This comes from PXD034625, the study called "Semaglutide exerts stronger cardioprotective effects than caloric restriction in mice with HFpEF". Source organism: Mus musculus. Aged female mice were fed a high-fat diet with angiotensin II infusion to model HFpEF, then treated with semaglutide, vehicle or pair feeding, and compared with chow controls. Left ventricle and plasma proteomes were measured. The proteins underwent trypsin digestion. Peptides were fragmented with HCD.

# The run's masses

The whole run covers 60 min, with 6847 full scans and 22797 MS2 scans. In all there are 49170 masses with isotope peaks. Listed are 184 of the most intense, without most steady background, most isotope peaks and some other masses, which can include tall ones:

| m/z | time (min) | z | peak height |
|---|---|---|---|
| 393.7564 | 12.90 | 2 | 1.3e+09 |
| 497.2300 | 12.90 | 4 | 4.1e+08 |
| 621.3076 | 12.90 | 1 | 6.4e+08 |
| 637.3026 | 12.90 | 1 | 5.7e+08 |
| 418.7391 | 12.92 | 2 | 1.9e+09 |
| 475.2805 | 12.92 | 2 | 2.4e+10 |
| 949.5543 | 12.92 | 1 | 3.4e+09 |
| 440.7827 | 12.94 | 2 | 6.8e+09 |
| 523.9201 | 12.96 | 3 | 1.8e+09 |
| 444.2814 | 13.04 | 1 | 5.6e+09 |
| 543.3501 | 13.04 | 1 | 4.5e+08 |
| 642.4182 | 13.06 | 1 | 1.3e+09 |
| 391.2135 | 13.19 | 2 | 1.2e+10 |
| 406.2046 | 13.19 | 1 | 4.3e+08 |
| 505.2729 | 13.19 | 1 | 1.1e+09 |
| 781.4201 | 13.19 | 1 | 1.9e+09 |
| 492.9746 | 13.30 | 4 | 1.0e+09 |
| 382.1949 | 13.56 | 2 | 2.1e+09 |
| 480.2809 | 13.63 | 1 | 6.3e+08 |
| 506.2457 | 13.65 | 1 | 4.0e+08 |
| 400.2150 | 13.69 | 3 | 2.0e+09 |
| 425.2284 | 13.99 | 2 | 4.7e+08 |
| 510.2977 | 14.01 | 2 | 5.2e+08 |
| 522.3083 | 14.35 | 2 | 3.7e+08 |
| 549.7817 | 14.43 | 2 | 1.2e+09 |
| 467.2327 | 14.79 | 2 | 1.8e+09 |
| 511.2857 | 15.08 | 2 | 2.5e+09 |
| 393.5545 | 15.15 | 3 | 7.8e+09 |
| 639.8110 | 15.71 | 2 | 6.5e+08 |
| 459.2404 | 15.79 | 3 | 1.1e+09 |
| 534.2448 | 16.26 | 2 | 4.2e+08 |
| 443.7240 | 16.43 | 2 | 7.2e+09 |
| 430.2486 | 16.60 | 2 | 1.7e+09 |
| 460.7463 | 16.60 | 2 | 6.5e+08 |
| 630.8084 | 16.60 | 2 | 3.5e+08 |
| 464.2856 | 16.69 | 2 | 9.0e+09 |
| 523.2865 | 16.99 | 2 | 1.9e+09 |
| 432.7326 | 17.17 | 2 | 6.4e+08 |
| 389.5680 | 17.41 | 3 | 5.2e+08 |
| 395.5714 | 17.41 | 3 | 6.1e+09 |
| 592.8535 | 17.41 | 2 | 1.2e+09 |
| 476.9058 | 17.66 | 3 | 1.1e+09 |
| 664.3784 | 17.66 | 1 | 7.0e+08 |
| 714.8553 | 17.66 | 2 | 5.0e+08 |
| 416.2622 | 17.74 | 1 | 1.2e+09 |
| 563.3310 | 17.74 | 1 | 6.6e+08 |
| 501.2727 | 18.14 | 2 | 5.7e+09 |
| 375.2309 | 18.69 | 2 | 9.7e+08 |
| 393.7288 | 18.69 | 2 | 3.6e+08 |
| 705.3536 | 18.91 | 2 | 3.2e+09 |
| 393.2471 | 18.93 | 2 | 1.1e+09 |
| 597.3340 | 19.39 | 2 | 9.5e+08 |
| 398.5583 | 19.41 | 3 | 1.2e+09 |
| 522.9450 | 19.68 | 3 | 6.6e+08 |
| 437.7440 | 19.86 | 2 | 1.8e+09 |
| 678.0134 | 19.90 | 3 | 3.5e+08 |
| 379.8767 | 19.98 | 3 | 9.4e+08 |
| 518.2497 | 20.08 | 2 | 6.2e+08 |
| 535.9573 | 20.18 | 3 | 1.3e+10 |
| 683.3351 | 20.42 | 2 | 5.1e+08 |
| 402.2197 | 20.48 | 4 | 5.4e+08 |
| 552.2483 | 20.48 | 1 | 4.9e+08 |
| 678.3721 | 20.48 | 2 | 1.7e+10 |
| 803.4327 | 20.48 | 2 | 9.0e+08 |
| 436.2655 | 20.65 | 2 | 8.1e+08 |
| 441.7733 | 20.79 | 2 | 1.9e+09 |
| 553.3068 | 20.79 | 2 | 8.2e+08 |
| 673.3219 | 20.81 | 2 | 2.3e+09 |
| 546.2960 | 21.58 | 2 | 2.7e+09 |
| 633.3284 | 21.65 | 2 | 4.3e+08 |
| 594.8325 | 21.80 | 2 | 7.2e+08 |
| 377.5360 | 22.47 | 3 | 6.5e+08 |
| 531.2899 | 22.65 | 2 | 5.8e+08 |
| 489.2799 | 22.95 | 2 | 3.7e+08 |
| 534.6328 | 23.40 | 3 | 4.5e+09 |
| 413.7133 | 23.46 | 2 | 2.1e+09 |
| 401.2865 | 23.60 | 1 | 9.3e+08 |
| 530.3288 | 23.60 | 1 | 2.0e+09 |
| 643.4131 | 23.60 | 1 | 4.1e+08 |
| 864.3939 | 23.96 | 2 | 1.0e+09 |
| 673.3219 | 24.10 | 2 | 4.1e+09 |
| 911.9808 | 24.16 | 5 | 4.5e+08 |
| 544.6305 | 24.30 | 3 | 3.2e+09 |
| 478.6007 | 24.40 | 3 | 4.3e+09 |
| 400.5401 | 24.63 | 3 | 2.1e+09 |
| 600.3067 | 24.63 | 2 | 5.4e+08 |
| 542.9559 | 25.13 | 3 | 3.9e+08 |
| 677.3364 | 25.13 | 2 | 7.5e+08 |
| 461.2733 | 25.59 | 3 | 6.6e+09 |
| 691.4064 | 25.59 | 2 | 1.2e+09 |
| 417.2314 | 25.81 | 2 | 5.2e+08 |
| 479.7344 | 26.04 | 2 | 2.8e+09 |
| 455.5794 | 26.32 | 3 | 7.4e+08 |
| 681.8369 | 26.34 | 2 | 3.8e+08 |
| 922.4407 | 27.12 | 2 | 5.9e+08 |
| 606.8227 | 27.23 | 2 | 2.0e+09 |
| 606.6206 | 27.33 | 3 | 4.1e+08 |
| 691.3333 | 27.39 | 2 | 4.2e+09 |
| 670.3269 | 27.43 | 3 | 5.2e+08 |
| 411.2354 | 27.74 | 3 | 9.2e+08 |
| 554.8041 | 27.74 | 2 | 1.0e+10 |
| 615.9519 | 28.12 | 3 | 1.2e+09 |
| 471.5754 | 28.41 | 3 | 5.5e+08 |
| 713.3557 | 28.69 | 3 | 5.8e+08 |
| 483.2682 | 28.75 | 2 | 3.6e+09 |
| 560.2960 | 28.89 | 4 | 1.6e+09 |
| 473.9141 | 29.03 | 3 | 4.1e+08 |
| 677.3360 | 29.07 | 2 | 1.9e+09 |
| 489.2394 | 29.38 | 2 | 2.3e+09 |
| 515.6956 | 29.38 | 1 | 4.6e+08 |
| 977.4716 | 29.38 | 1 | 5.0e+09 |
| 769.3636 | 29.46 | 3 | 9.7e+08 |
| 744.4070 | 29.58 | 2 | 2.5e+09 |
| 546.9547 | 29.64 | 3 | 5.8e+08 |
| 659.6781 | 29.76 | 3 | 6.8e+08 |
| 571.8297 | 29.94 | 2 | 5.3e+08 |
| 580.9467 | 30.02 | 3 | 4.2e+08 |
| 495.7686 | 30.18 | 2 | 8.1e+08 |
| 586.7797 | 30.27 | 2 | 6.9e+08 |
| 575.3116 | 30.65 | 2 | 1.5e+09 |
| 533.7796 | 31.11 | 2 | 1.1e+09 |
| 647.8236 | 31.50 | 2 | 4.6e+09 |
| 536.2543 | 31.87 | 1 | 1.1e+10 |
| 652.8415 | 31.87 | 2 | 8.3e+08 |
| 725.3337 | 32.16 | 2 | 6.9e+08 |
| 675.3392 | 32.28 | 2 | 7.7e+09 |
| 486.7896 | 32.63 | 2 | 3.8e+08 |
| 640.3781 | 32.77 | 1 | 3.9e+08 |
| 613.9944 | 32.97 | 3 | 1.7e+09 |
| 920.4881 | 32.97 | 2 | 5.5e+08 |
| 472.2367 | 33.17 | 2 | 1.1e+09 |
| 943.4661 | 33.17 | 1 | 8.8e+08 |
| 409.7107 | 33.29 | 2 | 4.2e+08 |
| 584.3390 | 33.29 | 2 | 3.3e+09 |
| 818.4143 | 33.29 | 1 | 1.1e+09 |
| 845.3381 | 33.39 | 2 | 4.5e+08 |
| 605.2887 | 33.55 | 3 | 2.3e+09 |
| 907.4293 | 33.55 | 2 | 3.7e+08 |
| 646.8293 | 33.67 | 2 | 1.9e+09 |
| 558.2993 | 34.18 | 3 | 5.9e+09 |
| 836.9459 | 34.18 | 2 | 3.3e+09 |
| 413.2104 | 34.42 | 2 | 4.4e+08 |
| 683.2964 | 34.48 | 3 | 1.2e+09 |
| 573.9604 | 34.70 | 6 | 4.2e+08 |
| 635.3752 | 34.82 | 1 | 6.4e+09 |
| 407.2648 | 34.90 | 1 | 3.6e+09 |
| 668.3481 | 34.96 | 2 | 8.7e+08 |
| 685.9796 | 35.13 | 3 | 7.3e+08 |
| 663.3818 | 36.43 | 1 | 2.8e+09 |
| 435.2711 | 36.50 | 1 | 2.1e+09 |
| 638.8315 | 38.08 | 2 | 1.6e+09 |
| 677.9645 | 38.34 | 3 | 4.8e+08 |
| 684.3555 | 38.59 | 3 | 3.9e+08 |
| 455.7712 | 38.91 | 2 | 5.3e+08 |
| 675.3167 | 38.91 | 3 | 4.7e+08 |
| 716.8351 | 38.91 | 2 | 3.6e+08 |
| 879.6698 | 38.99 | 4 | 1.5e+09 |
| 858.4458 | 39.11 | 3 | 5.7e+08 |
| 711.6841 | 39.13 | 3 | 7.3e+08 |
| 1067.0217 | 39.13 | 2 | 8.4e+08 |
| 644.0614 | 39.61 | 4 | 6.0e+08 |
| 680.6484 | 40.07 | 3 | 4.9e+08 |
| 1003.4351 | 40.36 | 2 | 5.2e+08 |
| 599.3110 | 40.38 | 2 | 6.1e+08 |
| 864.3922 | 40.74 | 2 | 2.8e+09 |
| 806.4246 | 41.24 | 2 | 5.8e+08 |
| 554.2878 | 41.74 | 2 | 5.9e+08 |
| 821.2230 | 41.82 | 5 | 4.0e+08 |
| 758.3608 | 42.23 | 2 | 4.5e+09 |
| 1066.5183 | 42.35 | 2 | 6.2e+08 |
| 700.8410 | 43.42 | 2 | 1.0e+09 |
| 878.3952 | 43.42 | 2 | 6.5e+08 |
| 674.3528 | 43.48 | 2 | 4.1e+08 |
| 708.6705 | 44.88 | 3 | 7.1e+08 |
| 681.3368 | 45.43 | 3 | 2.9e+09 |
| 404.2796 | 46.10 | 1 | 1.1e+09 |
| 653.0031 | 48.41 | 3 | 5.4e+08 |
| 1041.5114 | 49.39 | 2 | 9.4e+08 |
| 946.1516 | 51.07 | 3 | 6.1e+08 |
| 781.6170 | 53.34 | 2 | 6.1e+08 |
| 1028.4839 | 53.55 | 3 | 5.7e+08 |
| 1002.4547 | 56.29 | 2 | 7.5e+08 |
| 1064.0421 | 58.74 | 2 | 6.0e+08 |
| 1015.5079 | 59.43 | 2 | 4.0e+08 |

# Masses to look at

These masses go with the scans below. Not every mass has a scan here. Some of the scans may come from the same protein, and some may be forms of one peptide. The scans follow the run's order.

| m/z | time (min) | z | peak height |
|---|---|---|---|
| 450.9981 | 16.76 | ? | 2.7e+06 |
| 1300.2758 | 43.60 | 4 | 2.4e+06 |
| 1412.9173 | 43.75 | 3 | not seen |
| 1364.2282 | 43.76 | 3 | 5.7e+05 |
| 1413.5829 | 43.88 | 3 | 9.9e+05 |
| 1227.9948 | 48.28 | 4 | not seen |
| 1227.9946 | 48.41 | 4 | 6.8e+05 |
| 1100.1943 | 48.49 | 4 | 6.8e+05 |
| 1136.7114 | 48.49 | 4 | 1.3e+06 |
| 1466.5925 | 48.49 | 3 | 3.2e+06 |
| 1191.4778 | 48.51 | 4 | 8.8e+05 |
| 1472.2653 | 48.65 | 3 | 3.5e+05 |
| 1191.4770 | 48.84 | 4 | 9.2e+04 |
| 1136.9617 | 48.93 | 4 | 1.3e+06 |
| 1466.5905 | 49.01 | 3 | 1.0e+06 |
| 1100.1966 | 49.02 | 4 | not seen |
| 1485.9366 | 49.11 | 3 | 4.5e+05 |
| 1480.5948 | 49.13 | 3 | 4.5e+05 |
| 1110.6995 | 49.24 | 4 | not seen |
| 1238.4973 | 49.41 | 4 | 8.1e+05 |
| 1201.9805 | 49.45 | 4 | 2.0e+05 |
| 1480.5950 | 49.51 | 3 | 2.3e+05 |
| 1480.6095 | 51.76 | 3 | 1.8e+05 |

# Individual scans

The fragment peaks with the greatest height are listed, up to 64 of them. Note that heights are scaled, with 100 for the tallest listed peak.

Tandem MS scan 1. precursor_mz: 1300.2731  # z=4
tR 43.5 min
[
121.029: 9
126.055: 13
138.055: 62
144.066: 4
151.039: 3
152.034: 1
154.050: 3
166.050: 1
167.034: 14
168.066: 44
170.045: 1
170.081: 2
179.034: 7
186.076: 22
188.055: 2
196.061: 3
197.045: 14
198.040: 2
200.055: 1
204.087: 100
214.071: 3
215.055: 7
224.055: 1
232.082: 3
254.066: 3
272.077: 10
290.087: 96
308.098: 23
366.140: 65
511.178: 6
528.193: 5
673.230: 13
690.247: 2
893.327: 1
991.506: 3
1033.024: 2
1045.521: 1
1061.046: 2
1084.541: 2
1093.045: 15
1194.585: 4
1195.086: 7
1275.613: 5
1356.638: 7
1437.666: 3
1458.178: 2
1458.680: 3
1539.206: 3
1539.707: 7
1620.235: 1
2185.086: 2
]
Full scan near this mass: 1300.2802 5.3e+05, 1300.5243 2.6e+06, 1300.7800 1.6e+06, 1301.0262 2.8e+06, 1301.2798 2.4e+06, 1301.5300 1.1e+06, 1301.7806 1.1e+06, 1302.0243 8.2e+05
Peak assignments: none made
Potential peptides: unknown

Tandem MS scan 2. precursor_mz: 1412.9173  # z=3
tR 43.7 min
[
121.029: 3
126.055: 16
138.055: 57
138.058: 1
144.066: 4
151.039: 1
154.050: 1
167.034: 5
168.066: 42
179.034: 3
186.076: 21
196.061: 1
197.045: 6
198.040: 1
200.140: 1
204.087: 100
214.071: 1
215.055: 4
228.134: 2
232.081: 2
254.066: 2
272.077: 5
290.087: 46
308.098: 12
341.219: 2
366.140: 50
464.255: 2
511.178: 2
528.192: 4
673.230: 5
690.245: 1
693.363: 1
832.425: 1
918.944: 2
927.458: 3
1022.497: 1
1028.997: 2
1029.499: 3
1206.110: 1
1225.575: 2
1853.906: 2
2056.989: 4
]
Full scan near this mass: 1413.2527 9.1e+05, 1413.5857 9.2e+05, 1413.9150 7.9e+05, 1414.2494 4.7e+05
Peak assignments: HexNAc fragment oxonium 138.055 | HexNAc fragment oxonium 144.066 | HexNAc-2H2O oxonium 168.066 | HexNAc-H2O oxonium 186.076 | a2 200.140 | HexNAc oxonium 204.087 | b2 228.134 | NeuGc-H2O oxonium 290.087 | NeuGc oxonium 308.098 | b3 341.219 | HexHexNAc oxonium 366.140 | y4 464.255 | Hex2HexNAc oxonium 528.192 | y6 693.363 | b7 832.425 | Y0^2 927.458 | y9 1022.497 | Y1^2 1028.997 | Y1^2 iso1 1029.499 | Y0 1853.906 | Y1 2056.989
Potential peptides:
1. NLINDYVSNQTQGM[+15.9949]IK with an N-glycan of about 2383 Da, composition not settled (0.90)
Source protein: Serine (or cysteine) peptidase inhibitor, clade A, member 3K (Serpina3k, A0A0R4J0I1)

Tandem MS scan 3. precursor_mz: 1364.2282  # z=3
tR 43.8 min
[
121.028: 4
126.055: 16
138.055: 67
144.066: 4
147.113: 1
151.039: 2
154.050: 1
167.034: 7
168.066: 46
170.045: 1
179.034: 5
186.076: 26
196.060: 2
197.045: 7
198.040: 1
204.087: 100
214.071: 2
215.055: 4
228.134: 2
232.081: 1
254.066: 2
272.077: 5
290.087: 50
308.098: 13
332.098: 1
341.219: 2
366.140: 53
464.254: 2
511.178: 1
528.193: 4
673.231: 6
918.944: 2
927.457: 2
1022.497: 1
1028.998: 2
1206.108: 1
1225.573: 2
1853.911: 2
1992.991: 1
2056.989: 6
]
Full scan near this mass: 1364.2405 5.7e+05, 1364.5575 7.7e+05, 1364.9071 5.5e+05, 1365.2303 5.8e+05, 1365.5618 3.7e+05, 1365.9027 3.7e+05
Peak assignments: HexNAc fragment oxonium 138.055 | HexNAc fragment oxonium 144.066 | y1 147.113 | HexNAc-2H2O oxonium 168.066 | HexNAc-H2O oxonium 186.076 | HexNAc oxonium 204.087 | b2 228.134 | NeuGc-H2O oxonium 290.087 | NeuGc oxonium 308.098 | b3 341.219 | HexHexNAc oxonium 366.140 | y4 464.254 | Hex2HexNAc oxonium 528.193 | Y0^2 927.457 | y9 1022.497 | Y1^2 1028.998 | Y0 1853.911 | Y1 2056.989
Potential peptides:
1. NLINDYVSN[+2236.7623]QTQGM[+15.9949]IK (0.90)
Source protein: Serine (or cysteine) peptidase inhibitor, clade A, member 3K (Serpina3k, A0A0R4J0I1)

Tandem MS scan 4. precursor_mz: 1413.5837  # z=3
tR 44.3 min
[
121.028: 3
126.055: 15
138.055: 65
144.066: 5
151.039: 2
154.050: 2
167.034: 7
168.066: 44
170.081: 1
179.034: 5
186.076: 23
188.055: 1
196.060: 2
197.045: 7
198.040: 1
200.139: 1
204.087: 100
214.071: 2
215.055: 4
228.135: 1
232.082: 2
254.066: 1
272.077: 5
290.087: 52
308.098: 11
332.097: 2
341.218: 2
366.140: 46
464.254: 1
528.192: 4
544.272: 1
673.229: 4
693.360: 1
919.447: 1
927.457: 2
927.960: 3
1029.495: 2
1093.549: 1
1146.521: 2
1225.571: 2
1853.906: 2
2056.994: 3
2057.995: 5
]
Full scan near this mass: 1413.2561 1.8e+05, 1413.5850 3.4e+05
Peak assignments: HexNAc fragment oxonium 138.055 | HexNAc fragment oxonium 144.066 | HexNAc-2H2O oxonium 168.066 | HexNAc-H2O oxonium 186.076 | a2 200.139 | HexNAc oxonium 204.087 | b2 228.135 | b3 341.218 | HexHexNAc oxonium 366.140 | y4 464.254 | Hex2HexNAc oxonium 528.192 | y6 693.360 | b8 919.447 | Y0^2 927.457 | Y0^2 iso1 927.960 | Y0 1853.906 | Y1 2056.994 | Y1 iso1 2057.995
Potential peptides:
1. NLINDYVSNQTQGM[+15.9949]IK with an N-glycan of about 2385 Da, composition not settled (0.90)
Source protein: Serine (or cysteine) peptidase inhibitor, clade A, member 3K (Serpina3k, A0A0R4J0I1)

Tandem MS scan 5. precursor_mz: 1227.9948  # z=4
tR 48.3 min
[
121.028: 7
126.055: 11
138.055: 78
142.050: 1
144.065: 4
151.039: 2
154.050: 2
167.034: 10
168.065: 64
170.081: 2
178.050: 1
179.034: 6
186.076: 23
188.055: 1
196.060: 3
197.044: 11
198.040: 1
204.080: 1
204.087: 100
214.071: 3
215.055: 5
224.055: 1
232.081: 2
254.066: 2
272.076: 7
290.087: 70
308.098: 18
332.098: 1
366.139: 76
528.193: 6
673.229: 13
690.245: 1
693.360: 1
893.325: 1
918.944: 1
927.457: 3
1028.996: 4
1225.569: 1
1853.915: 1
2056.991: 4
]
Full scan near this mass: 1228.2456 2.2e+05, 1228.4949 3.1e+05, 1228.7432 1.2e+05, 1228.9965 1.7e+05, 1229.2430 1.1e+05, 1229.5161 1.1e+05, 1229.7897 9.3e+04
Peak assignments: none made
Potential peptides: none found

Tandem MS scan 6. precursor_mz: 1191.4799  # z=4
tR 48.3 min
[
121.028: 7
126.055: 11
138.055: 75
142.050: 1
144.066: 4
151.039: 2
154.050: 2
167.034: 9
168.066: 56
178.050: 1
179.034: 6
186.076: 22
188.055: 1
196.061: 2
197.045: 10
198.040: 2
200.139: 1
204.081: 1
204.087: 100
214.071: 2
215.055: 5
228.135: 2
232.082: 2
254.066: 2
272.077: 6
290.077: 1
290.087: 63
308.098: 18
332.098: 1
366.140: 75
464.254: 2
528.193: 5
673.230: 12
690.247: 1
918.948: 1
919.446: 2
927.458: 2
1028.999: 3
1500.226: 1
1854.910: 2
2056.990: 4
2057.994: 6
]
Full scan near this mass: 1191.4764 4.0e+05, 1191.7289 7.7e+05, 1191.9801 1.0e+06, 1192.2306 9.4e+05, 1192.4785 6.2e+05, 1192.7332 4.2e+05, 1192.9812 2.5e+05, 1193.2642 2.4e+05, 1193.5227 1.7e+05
Peak assignments: HexNAc fragment oxonium 138.055 | HexNAc fragment oxonium 144.066 | HexNAc-2H2O oxonium 168.066 | HexNAc-H2O oxonium 186.076 | a2 200.139 | HexNAc oxonium 204.087 | b2 228.135 | NeuGc-H2O oxonium 290.087 | NeuGc oxonium 308.098 | HexHexNAc oxonium 366.140 | y4 464.254 | Hex2HexNAc oxonium 528.193 | b8 919.446 | Y0^2 927.458 | Y1^2 1028.999 | Y1 2056.990 | Y1 iso1 2057.994
Potential peptides:
1. NLINDYVSN[+2908.9848]QTQGM[+15.9949]IK (0.90)
Source protein: Serine (or cysteine) peptidase inhibitor, clade A, member 3K (Serpina3k, A0A0R4J0I1)

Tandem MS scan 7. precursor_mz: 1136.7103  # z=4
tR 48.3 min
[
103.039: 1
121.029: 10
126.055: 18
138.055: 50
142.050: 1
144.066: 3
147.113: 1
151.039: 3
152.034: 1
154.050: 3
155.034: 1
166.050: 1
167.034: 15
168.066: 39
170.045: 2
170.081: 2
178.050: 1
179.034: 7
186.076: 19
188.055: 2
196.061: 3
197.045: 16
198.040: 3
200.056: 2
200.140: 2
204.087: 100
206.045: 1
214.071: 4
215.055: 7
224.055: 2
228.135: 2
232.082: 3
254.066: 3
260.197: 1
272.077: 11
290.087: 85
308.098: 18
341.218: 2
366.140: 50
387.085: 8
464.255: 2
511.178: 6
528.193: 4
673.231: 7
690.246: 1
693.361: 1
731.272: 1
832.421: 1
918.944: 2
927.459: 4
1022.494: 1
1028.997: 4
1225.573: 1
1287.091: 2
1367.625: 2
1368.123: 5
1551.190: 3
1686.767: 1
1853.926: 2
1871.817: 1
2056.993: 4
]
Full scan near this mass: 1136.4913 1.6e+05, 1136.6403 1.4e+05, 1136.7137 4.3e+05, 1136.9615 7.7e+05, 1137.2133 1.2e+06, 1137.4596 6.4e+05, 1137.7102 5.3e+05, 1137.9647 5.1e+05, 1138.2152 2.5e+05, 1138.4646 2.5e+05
Peak assignments: HexNAc fragment oxonium 138.055 | HexNAc fragment oxonium 144.066 | y1 147.113 | HexNAc-2H2O oxonium 168.066 | HexNAc-H2O oxonium 186.076 | a2 200.140 | HexNAc oxonium 204.087 | b2 228.135 | y2 260.197 | NeuGc-H2O oxonium 290.087 | NeuGc oxonium 308.098 | b3 341.218 | HexHexNAc oxonium 366.140 | y4 464.255 | Hex2HexNAc oxonium 528.193 | y6 693.361 | b7 832.421 | Y0^2 927.459 | y9 1022.494 | Y1^2 1028.997 | Y1 2056.993
Potential peptides:
1. NLINDYVSNQTQGM[+15.9949]IK, glycosylated (about 2690 Da of glycan, composition uncertain) (0.90)
Source protein: Serine (or cysteine) peptidase inhibitor, clade A, member 3K (Serpina3k, A0A0R4J0I1)

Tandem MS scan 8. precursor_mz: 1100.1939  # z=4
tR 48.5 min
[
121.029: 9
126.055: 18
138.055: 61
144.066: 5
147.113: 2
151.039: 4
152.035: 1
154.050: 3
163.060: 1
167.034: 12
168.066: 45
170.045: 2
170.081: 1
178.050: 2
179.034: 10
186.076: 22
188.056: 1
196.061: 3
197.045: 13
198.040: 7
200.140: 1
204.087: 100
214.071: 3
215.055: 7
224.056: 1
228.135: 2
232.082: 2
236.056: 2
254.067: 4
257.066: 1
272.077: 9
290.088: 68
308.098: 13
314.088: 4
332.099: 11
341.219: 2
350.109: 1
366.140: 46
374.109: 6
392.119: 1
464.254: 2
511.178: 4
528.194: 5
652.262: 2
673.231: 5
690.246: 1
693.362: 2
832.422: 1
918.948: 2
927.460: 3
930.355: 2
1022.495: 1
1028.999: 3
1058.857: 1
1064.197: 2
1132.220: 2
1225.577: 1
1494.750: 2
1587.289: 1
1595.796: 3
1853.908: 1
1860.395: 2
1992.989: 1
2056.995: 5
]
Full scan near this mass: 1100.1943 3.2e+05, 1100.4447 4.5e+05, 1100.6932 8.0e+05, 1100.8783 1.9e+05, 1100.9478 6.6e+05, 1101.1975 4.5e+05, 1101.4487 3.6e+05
Peak assignments: HexNAc fragment oxonium 138.055 | HexNAc fragment oxonium 144.066 | y1 147.113 | HexNAc-2H2O oxonium 168.066 | HexNAc-H2O oxonium 186.076 | a2 200.140 | HexNAc oxonium 204.087 | b2 228.135 | NeuGc-H2O oxonium 290.088 | NeuGc oxonium 308.098 | b3 341.219 | HexHexNAc oxonium 366.140 | y4 464.254 | Hex2HexNAc oxonium 528.194 | y6 693.362 | b7 832.422 | Y0^2 927.460 | y9 1022.495 | Y1^2 1028.999 | Y0 1853.908 | Y1 2056.995
Potential peptides:
1. NLINDYVSN[+2543.8526]QTQGM[+15.9949]IK (0.90)
Source protein: Serine (or cysteine) peptidase inhibitor, clade A, member 3K (Serpina3k, A0A0R4J0I1)

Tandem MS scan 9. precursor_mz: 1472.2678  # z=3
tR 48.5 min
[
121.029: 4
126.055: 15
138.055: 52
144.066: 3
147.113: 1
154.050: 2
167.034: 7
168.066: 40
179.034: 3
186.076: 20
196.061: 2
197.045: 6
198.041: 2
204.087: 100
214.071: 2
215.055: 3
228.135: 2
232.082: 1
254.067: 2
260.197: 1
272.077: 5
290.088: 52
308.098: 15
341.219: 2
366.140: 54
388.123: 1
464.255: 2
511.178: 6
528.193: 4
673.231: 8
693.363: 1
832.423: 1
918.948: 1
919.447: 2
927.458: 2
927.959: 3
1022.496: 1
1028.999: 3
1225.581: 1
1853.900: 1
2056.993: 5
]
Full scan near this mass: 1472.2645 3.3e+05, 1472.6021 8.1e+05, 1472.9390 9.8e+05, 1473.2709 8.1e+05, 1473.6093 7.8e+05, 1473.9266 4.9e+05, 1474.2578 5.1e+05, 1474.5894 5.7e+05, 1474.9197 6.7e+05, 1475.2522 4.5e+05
Peak assignments: HexNAc fragment oxonium 138.055 | HexNAc fragment oxonium 144.066 | y1 147.113 | HexNAc-2H2O oxonium 168.066 | HexNAc-H2O oxonium 186.076 | HexNAc oxonium 204.087 | b2 228.135 | y2 260.197 | NeuGc-H2O oxonium 290.088 | NeuGc oxonium 308.098 | b3 341.219 | HexHexNAc oxonium 366.140 | y4 464.255 | Hex2HexNAc oxonium 528.193 | y6 693.363 | b7 832.423 | b8 919.447 | Y0^2 927.458 | Y0^2 iso1 927.959 | y9 1022.496 | Y1^2 1028.999 | Y0 1853.900 | Y1 2056.993
Potential peptides:
1. NLINDYVSN[+2560.8679]QTQGM[+15.9949]IK (0.90)
Source protein: Serine (or cysteine) peptidase inhibitor, clade A, member 3K (Serpina3k, A0A0R4J0I1)

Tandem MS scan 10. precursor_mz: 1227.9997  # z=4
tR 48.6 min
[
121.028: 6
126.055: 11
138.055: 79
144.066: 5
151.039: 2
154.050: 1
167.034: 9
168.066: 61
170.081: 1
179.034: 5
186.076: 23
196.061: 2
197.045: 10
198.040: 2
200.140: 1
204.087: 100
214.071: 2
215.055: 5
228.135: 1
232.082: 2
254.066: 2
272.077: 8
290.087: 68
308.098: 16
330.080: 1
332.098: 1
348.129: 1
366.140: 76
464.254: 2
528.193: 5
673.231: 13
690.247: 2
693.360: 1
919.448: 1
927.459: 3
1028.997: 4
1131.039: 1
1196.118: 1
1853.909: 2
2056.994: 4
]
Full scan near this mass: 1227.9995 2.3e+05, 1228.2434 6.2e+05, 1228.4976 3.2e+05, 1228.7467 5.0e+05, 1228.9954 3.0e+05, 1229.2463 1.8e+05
Peak assignments: HexNAc fragment oxonium 138.055 | HexNAc fragment oxonium 144.066 | HexNAc-2H2O oxonium 168.066 | HexNAc-H2O oxonium 186.076 | a2 200.140 | HexNAc oxonium 204.087 | b2 228.135 | NeuGc-H2O oxonium 290.087 | NeuGc oxonium 308.098 | HexHexNAc oxonium 366.140 | y4 464.254 | Hex2HexNAc oxonium 528.193 | y6 693.360 | b8 919.448 | Y0^2 927.459 | Y1^2 1028.997 | Y0 1853.909 | Y1 2056.994
Potential peptides:
1. NLINDYVSNQTQGM[+15.9949]IK carrying about 3055 Da of N-glycan of unsettled composition (0.90)
Source protein: Serine (or cysteine) peptidase inhibitor, clade A, member 3K (Serpina3k, A0A0R4J0I1)

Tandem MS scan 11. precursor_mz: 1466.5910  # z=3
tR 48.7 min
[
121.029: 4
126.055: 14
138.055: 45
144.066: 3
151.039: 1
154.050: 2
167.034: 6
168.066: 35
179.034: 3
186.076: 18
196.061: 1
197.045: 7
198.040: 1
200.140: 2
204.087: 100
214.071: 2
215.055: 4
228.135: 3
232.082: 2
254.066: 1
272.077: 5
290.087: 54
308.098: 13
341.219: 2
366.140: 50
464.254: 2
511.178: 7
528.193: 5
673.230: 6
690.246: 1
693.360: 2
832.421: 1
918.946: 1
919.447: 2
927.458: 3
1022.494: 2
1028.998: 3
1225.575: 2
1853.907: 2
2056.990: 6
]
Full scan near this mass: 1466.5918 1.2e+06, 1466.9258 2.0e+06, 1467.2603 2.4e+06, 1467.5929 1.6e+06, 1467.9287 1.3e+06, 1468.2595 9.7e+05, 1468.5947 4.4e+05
Peak assignments: HexNAc fragment oxonium 138.055 | HexNAc fragment oxonium 144.066 | HexNAc-2H2O oxonium 168.066 | HexNAc-H2O oxonium 186.076 | a2 200.140 | HexNAc oxonium 204.087 | b2 228.135 | NeuGc-H2O oxonium 290.087 | NeuGc oxonium 308.098 | b3 341.219 | HexHexNAc oxonium 366.140 | y4 464.254 | Hex2HexNAc oxonium 528.193 | y6 693.360 | b7 832.421 | b8 919.447 | Y0^2 927.458 | y9 1022.494 | Y1^2 1028.998 | Y0 1853.907 | Y1 2056.990
Potential peptides:
1. NLINDYVSN[+2543.8526]QTQGM[+15.9949]IK (0.90)
Source protein: Serine (or cysteine) peptidase inhibitor, clade A, member 3K (Serpina3k, A0A0R4J0I1)

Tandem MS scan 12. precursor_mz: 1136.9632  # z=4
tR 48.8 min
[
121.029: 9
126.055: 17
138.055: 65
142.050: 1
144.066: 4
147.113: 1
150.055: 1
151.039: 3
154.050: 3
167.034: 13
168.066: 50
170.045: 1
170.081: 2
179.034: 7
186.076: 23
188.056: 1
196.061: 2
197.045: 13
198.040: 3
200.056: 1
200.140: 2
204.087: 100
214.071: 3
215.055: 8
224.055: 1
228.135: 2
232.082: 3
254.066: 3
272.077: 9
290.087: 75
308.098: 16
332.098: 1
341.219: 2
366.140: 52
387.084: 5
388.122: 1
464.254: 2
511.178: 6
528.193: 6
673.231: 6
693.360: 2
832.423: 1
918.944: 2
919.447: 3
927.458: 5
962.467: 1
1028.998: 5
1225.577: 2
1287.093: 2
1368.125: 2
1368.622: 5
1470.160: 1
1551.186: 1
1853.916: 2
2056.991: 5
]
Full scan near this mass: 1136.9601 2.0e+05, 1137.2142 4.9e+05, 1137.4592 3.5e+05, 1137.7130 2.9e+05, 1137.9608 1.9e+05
Peak assignments: HexNAc fragment oxonium 138.055 | HexNAc fragment oxonium 144.066 | y1 147.113 | HexNAc-2H2O oxonium 168.066 | HexNAc-H2O oxonium 186.076 | a2 200.140 | HexNAc oxonium 204.087 | b2 228.135 | NeuGc-H2O oxonium 290.087 | NeuGc oxonium 308.098 | b3 341.219 | HexHexNAc oxonium 366.140 | y4 464.254 | Hex2HexNAc oxonium 528.193 | y6 693.360 | b7 832.423 | b8 919.447 | Y0^2 927.458 | Y1^2 1028.998 | Y0 1853.916 | Y1 2056.991
Potential peptides:
1. NLINDYVSNQTQGM[+15.9949]IK with an N-glycan of about 2691 Da, composition not settled (0.90)
Source protein: Serine (or cysteine) peptidase inhibitor, clade A, member 3K (Serpina3k, A0A0R4J0I1)

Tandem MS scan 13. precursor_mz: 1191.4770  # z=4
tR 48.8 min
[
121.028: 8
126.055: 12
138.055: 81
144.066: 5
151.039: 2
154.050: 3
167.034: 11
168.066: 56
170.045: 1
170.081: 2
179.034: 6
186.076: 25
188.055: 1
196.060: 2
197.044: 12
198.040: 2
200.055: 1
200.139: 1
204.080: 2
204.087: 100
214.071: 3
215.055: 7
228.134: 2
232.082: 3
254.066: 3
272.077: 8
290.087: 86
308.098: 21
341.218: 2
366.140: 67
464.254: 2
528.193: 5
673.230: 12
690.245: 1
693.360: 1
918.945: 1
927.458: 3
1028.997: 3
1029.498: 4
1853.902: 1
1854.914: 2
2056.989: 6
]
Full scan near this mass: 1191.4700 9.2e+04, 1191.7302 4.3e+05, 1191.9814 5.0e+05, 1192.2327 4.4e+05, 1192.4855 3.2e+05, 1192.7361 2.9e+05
Peak assignments: HexNAc fragment oxonium 138.055 | HexNAc fragment oxonium 144.066 | HexNAc-2H2O oxonium 168.066 | HexNAc-H2O oxonium 186.076 | a2 200.139 | HexNAc oxonium 204.087 | b2 228.134 | NeuGc-H2O oxonium 290.087 | NeuGc oxonium 308.098 | b3 341.218 | HexHexNAc oxonium 366.140 | y4 464.254 | Hex2HexNAc oxonium 528.193 | y6 693.360 | Y0^2 927.458 | Y1^2 1028.997 | Y1^2 iso1 1029.498 | Y0 1853.902 | Y0 iso1 1854.914 | Y1 2056.989
Potential peptides:
1. NLINDYVSN[+2908.9848]QTQGM[+15.9949]IK (0.90)
Source protein: Serine (or cysteine) peptidase inhibitor, clade A, member 3K (Serpina3k, A0A0R4J0I1)

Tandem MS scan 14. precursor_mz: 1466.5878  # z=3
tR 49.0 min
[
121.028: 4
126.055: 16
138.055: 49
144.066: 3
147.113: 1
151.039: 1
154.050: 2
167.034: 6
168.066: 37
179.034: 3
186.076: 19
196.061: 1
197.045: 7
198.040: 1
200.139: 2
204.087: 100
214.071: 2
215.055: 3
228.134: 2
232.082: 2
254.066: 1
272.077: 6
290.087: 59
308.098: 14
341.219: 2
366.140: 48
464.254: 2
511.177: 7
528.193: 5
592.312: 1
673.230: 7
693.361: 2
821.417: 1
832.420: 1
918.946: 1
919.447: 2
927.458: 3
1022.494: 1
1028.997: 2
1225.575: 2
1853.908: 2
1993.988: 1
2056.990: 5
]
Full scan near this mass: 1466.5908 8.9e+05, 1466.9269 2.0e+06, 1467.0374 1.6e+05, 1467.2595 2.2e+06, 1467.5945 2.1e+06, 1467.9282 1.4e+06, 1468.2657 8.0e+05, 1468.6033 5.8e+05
Peak assignments: HexNAc fragment oxonium 138.055 | HexNAc fragment oxonium 144.066 | y1 147.113 | HexNAc-2H2O oxonium 168.066 | HexNAc-H2O oxonium 186.076 | a2 200.139 | HexNAc oxonium 204.087 | b2 228.134 | NeuGc-H2O oxonium 290.087 | NeuGc oxonium 308.098 | b3 341.219 | HexHexNAc oxonium 366.140 | y4 464.254 | Hex2HexNAc oxonium 528.193 | y5 592.312 | y6 693.361 | y7 821.417 | b7 832.420 | b8 919.447 | Y0^2 927.458 | y9 1022.494 | Y1^2 1028.997 | Y0 1853.908 | Y1 2056.990
Potential peptides:
1. NLINDYVSN[+2543.8526]QTQGM[+15.9949]IK (0.90)
Source protein: Serine (or cysteine) peptidase inhibitor, clade A, member 3K (Serpina3k, A0A0R4J0I1)

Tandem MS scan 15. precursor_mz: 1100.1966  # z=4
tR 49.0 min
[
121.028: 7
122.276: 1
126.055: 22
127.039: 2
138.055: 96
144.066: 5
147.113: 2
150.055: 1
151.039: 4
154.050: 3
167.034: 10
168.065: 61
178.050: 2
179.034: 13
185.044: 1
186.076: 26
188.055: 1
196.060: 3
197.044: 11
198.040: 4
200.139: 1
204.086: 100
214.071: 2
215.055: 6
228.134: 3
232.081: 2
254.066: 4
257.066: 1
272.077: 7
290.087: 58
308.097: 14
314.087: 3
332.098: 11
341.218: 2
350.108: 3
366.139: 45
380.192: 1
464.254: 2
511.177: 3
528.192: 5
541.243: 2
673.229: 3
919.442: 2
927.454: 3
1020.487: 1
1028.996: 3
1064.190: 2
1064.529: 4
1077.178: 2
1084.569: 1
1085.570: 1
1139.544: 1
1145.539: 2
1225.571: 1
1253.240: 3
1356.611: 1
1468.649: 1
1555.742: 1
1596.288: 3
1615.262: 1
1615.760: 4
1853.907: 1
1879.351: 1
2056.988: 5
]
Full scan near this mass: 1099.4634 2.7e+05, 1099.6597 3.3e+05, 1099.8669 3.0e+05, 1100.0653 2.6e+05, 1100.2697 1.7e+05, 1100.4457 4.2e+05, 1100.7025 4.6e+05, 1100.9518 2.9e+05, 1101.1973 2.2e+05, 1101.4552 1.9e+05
Peak assignments: HexNAc fragment oxonium 138.055 | HexNAc fragment oxonium 144.066 | y1 147.113 | HexNAc-2H2O oxonium 168.065 | HexNAc-H2O oxonium 186.076 | a2 200.139 | HexNAc oxonium 204.086 | b2 228.134 | NeuGc-H2O oxonium 290.087 | NeuGc oxonium 308.097 | b3 341.218 | HexHexNAc oxonium 366.139 | y4 464.254 | Hex2HexNAc oxonium 528.192 | Y0^2 927.454 | Y1^2 1028.996 | Y0 1853.907 | Y1 2056.988
Potential peptides:
1. NLINDYVSN[+2543.8526]QTQGM[+15.9949]IK (0.90)
Source protein: Serine (or cysteine) peptidase inhibitor, clade A, member 3K (Serpina3k, A0A0R4J0I1)

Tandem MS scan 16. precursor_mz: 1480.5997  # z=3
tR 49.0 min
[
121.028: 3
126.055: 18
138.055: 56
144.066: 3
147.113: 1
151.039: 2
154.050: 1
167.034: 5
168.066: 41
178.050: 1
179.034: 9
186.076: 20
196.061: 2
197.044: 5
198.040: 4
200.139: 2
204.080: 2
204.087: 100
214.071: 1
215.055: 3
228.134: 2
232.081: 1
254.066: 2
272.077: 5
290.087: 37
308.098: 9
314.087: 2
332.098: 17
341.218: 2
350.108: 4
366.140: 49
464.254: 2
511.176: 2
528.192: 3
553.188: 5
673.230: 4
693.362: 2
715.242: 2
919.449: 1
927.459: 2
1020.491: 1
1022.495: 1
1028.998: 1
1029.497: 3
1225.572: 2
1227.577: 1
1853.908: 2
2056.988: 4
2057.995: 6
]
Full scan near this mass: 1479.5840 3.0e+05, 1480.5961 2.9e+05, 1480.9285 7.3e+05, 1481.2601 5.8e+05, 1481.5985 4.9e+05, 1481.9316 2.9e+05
Peak assignments: HexNAc fragment oxonium 138.055 | HexNAc fragment oxonium 144.066 | y1 147.113 | HexNAc-2H2O oxonium 168.066 | HexNAc-H2O oxonium 186.076 | a2 200.139 | HexNAc oxonium 204.087 | b2 228.134 | NeuGc-H2O oxonium 290.087 | NeuGc oxonium 308.098 | b3 341.218 | HexHexNAc oxonium 366.140 | y4 464.254 | Hex2HexNAc oxonium 528.192 | y6 693.362 | b8 919.449 | Y0^2 927.459 | y9 1022.495 | Y1^2 1028.998 | Y0 1853.908 | Y1 2056.988 | Y1 iso1 2057.995
Potential peptides:
1. NLINDYVSNQTQGM[+15.9949]IK carrying about 2586 Da of N-glycan of unsettled composition (0.90)
Source protein: Serine (or cysteine) peptidase inhibitor, clade A, member 3K (Serpina3k, A0A0R4J0I1)

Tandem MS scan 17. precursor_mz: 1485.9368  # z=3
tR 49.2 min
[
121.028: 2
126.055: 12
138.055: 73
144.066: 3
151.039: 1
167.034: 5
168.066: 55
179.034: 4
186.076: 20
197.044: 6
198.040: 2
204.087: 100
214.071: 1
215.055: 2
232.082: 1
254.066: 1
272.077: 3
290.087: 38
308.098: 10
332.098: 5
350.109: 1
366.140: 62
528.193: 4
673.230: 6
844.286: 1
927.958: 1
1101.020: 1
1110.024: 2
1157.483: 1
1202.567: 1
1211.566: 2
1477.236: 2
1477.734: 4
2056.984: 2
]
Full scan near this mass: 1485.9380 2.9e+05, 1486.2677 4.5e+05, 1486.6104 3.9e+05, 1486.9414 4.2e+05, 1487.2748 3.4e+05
Peak assignments: none made
Potential peptides: none found

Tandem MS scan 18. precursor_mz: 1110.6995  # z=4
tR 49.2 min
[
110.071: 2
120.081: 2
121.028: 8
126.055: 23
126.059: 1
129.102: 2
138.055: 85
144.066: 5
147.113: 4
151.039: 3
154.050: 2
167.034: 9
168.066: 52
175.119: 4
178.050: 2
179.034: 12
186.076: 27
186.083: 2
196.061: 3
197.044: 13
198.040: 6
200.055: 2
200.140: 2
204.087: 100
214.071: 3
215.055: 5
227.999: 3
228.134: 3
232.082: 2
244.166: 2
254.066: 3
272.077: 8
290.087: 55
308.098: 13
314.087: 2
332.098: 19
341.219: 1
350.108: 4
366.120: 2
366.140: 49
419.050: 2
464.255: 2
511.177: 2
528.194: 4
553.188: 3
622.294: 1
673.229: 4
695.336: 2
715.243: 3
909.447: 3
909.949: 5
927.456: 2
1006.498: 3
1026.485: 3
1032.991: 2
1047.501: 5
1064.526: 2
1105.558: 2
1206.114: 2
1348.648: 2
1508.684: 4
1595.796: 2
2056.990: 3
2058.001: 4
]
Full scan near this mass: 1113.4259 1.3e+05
Peak assignments: y1-H2O 129.102 | HexNAc fragment oxonium 138.055 | HexNAc fragment oxonium 144.066 | y1 147.113 | HexNAc-2H2O oxonium 168.066 | HexNAc-H2O oxonium 186.076 | a2 200.140 | HexNAc oxonium 204.087 | b2 228.134 | NeuGc-H2O oxonium 290.087 | NeuGc oxonium 308.098 | b3 341.219 | HexHexNAc oxonium 366.140 | y4 464.255 | Hex2HexNAc oxonium 528.194 | Y0^2 927.456 | Y1 2056.990 | Y1 iso1 2058.001
Potential peptides:
1. NLINDYVSNQTQGM[+15.9949]IK plus an N-glycan near 2586 Da; its composition is open (0.90)
Source protein: Serine (or cysteine) peptidase inhibitor, clade A, member 3K (Serpina3k, A0A0R4J0I1)

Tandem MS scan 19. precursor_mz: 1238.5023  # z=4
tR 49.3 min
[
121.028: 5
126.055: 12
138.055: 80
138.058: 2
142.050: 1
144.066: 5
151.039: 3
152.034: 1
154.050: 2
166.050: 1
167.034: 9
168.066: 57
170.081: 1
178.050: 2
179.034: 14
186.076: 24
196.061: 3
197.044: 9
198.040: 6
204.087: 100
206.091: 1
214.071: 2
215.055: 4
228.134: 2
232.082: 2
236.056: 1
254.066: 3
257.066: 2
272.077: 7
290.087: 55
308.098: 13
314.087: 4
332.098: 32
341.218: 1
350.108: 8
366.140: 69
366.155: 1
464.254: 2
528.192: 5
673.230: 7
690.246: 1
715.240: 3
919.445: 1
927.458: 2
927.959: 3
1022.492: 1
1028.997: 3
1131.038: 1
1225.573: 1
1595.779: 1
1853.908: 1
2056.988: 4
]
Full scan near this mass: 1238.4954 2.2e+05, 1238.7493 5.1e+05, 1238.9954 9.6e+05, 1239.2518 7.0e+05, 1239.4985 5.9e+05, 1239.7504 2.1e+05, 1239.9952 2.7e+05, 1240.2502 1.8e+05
Peak assignments: HexNAc fragment oxonium 138.055 | HexNAc fragment oxonium 144.066 | HexNAc-2H2O oxonium 168.066 | HexNAc-H2O oxonium 186.076 | HexNAc oxonium 204.087 | b2 228.134 | b3 341.218 | HexHexNAc oxonium 366.140 | y4 464.254 | Hex2HexNAc oxonium 528.192 | b8 919.445 | Y0^2 927.458 | Y0^2 iso1 927.959 | y9 1022.492 | Y1^2 1028.997 | Y0 1853.908 | Y1 2056.988
Potential peptides:
1. NLINDYVSNQTQGM[+15.9949]IK, glycosylated (about 3097 Da of glycan, composition uncertain) (0.90)
Source protein: Serine (or cysteine) peptidase inhibitor, clade A, member 3K (Serpina3k, A0A0R4J0I1)

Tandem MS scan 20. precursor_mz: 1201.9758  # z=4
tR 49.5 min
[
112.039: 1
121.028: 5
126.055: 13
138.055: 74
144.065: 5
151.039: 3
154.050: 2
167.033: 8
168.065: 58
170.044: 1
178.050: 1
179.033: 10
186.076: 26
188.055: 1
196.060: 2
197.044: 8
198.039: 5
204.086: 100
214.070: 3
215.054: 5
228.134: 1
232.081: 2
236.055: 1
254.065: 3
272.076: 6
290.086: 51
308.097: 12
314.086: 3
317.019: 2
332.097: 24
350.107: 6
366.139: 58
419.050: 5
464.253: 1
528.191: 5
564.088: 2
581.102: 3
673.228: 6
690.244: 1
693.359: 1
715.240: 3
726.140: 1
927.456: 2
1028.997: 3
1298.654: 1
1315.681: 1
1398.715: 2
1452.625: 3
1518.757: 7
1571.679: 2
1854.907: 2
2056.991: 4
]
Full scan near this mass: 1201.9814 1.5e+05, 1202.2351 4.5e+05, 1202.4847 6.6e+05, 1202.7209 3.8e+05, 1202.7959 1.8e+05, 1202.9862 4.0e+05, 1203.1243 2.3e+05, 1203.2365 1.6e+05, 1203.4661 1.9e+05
Peak assignments: HexNAc fragment oxonium 138.055 | HexNAc fragment oxonium 144.065 | HexNAc-2H2O oxonium 168.065 | HexNAc-H2O oxonium 186.076 | HexNAc oxonium 204.086 | b2 228.134 | NeuGc-H2O oxonium 290.086 | NeuGc oxonium 308.097 | HexHexNAc oxonium 366.139 | y4 464.253 | Hex2HexNAc oxonium 528.191 | y6 693.359 | Y0^2 927.456 | Y1^2 1028.997 | Y1 2056.991
Potential peptides:
1. NLINDYVSNQTQGM[+15.9949]IK, glycosylated (about 2950 Da of glycan, composition uncertain), taking the precursor as the M+1 isotope peak (0.90)
Source protein: Serine (or cysteine) peptidase inhibitor, clade A, member 3K (Serpina3k, A0A0R4J0I1)

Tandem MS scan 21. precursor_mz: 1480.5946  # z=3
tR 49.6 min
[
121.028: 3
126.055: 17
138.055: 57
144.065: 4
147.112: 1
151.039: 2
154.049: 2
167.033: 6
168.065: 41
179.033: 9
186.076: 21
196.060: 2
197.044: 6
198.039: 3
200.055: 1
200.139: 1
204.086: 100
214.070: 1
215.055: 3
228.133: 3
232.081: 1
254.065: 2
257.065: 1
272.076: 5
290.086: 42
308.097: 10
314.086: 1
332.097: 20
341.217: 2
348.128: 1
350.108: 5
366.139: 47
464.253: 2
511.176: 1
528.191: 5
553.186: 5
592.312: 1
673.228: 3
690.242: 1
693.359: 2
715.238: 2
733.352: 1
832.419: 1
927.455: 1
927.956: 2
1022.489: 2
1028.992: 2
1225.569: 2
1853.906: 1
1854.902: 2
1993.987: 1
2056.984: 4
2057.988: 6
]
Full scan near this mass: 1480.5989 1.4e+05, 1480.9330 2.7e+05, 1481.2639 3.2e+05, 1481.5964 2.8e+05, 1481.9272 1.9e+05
Peak assignments: HexNAc fragment oxonium 138.055 | HexNAc fragment oxonium 144.065 | y1 147.112 | HexNAc-2H2O oxonium 168.065 | HexNAc-H2O oxonium 186.076 | a2 200.139 | HexNAc oxonium 204.086 | b2 228.133 | NeuGc-H2O oxonium 290.086 | NeuGc oxonium 308.097 | b3 341.217 | HexHexNAc oxonium 366.139 | y4 464.253 | Hex2HexNAc oxonium 528.191 | y5 592.312 | y6 693.359 | b6 733.352 | b7 832.419 | Y0^2 927.455 | Y0^2 iso1 927.956 | y9 1022.489 | Y1^2 1028.992 | Y0 1853.906 | Y0 iso1 1854.902 | Y1 2056.984 | Y1 iso1 2057.988
Potential peptides:
1. NLINDYVSNQTQGM[+15.9949]IK carrying about 2586 Da of N-glycan of unsettled composition (0.90)
Source protein: Serine (or cysteine) peptidase inhibitor, clade A, member 3K (Serpina3k, A0A0R4J0I1)

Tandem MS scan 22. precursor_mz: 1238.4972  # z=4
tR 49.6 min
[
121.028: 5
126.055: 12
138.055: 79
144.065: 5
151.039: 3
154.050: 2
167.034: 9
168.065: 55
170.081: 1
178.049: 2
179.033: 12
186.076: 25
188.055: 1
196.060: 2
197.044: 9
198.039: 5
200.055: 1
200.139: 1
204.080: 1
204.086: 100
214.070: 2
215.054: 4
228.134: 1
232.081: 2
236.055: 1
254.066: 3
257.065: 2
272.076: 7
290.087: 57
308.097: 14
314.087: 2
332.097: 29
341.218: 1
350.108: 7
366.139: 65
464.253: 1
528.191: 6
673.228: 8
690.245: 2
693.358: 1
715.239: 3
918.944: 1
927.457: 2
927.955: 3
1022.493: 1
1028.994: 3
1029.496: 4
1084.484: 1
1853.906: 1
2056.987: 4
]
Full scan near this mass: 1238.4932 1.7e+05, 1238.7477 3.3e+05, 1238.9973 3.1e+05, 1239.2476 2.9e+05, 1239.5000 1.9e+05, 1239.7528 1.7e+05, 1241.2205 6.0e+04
Peak assignments: HexNAc fragment oxonium 138.055 | HexNAc fragment oxonium 144.065 | HexNAc-2H2O oxonium 168.065 | HexNAc-H2O oxonium 186.076 | a2 200.139 | HexNAc oxonium 204.086 | b2 228.134 | b3 341.218 | HexHexNAc oxonium 366.139 | y4 464.253 | Hex2HexNAc oxonium 528.191 | y6 693.358 | Y0^2 927.457 | Y0^2 iso1 927.955 | y9 1022.493 | Y1^2 1028.994 | Y1^2 iso1 1029.496 | Y0 1853.906 | Y1 2056.987
Potential peptides:
1. NLINDYVSNQTQGM[+15.9949]IK carrying about 3097 Da of N-glycan of unsettled composition (0.90)
Source protein: Serine (or cysteine) peptidase inhibitor, clade A, member 3K (Serpina3k, A0A0R4J0I1)

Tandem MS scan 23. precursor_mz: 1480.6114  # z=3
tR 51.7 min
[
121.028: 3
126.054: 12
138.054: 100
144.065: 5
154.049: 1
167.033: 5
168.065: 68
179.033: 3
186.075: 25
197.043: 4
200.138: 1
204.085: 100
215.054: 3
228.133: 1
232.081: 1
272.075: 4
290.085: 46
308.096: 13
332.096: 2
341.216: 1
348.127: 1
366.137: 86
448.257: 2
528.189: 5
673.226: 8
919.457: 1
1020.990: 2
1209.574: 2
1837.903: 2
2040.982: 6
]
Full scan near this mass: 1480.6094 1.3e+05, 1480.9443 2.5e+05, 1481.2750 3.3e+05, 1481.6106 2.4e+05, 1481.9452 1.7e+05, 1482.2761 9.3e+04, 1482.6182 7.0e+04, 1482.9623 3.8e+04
Peak assignments: HexNAc fragment oxonium 138.054 | HexNAc fragment oxonium 144.065 | HexNAc-2H2O oxonium 168.065 | HexNAc-H2O oxonium 186.075 | a2 200.138 | HexNAc oxonium 204.085 | b2 228.133 | NeuGc-H2O oxonium 290.085 | NeuGc oxonium 308.096 | b3 341.216 | HexHexNAc oxonium 366.137 | y4 448.257 | Hex2HexNAc oxonium 528.189 | b8 919.457 | Y1^2 1020.990 | Y0 1837.903 | Y1 2040.982
Potential peptides:
1. NLINDYVSN[+2601.8945]QTQGMIK (0.90)
Source protein: Serine (or cysteine) peptidase inhibitor, clade A, member 3K (Serpina3k, A0A0R4J0I1)

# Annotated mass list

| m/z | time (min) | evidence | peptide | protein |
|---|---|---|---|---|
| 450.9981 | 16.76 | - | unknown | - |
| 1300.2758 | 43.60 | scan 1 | unknown | - |
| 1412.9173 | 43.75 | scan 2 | NLINDYVSNQTQGM[+15.9949]IK carrying about 2383 Da of N-glycan of unsettled composition | Serpina3k |
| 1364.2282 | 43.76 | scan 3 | NLINDYVSN[+2236.7623]QTQGM[+15.9949]IK | Serpina3k |
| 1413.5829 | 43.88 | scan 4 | NLINDYVSNQTQGM[+15.9949]IK with an N-glycan of about 2385 Da, composition not settled | Serpina3k |
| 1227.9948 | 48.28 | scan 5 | unknown | - |
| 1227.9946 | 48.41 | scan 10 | NLINDYVSNQTQGM[+15.9949]IK with an N-glycan of about 3055 Da, composition not settled | Serpina3k |
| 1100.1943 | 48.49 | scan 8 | NLINDYVSN[+2543.8526]QTQGM[+15.9949]IK | Serpina3k |
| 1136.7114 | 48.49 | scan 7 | NLINDYVSNQTQGM[+15.9949]IK with an N-glycan of about 2690 Da, composition not settled | Serpina3k |
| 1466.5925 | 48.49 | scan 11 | NLINDYVSN[+2543.8526]QTQGM[+15.9949]IK | Serpina3k |
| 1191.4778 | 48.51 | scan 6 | NLINDYVSN[+2908.9848]QTQGM[+15.9949]IK | Serpina3k |
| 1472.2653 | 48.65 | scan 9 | NLINDYVSN[+2560.8679]QTQGM[+15.9949]IK | Serpina3k |
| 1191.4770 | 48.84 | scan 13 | NLINDYVSN[+2908.9848]QTQGM[+15.9949]IK | Serpina3k |
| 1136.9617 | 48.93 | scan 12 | NLINDYVSNQTQGM[+15.9949]IK, glycosylated (about 2691 Da of glycan, composition uncertain) | Serpina3k |
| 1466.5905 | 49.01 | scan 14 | NLINDYVSN[+2543.8526]QTQGM[+15.9949]IK | Serpina3k |
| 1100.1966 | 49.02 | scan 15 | NLINDYVSN[+2543.8526]QTQGM[+15.9949]IK | Serpina3k |
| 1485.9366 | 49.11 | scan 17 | unknown | - |
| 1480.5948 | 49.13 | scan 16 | NLINDYVSNQTQGM[+15.9949]IK with an N-glycan of about 2586 Da, composition not settled | Serpina3k |
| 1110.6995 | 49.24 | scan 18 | NLINDYVSNQTQGM[+15.9949]IK, glycosylated (about 2586 Da of glycan, composition uncertain) | Serpina3k |
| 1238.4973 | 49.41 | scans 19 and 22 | NLINDYVSNQTQGM[+15.9949]IK plus an N-glycan near 3097 Da; its composition is open | Serpina3k |
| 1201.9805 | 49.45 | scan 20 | NLINDYVSNQTQGM[+15.9949]IK, glycosylated (about 2950 Da of glycan, composition uncertain), taking the precursor as the M+1 isotope peak | Serpina3k |
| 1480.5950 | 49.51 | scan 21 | NLINDYVSNQTQGM[+15.9949]IK carrying about 2586 Da of N-glycan of unsettled composition | Serpina3k |
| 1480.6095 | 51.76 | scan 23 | NLINDYVSN[+2601.8945]QTQGMIK | Serpina3k |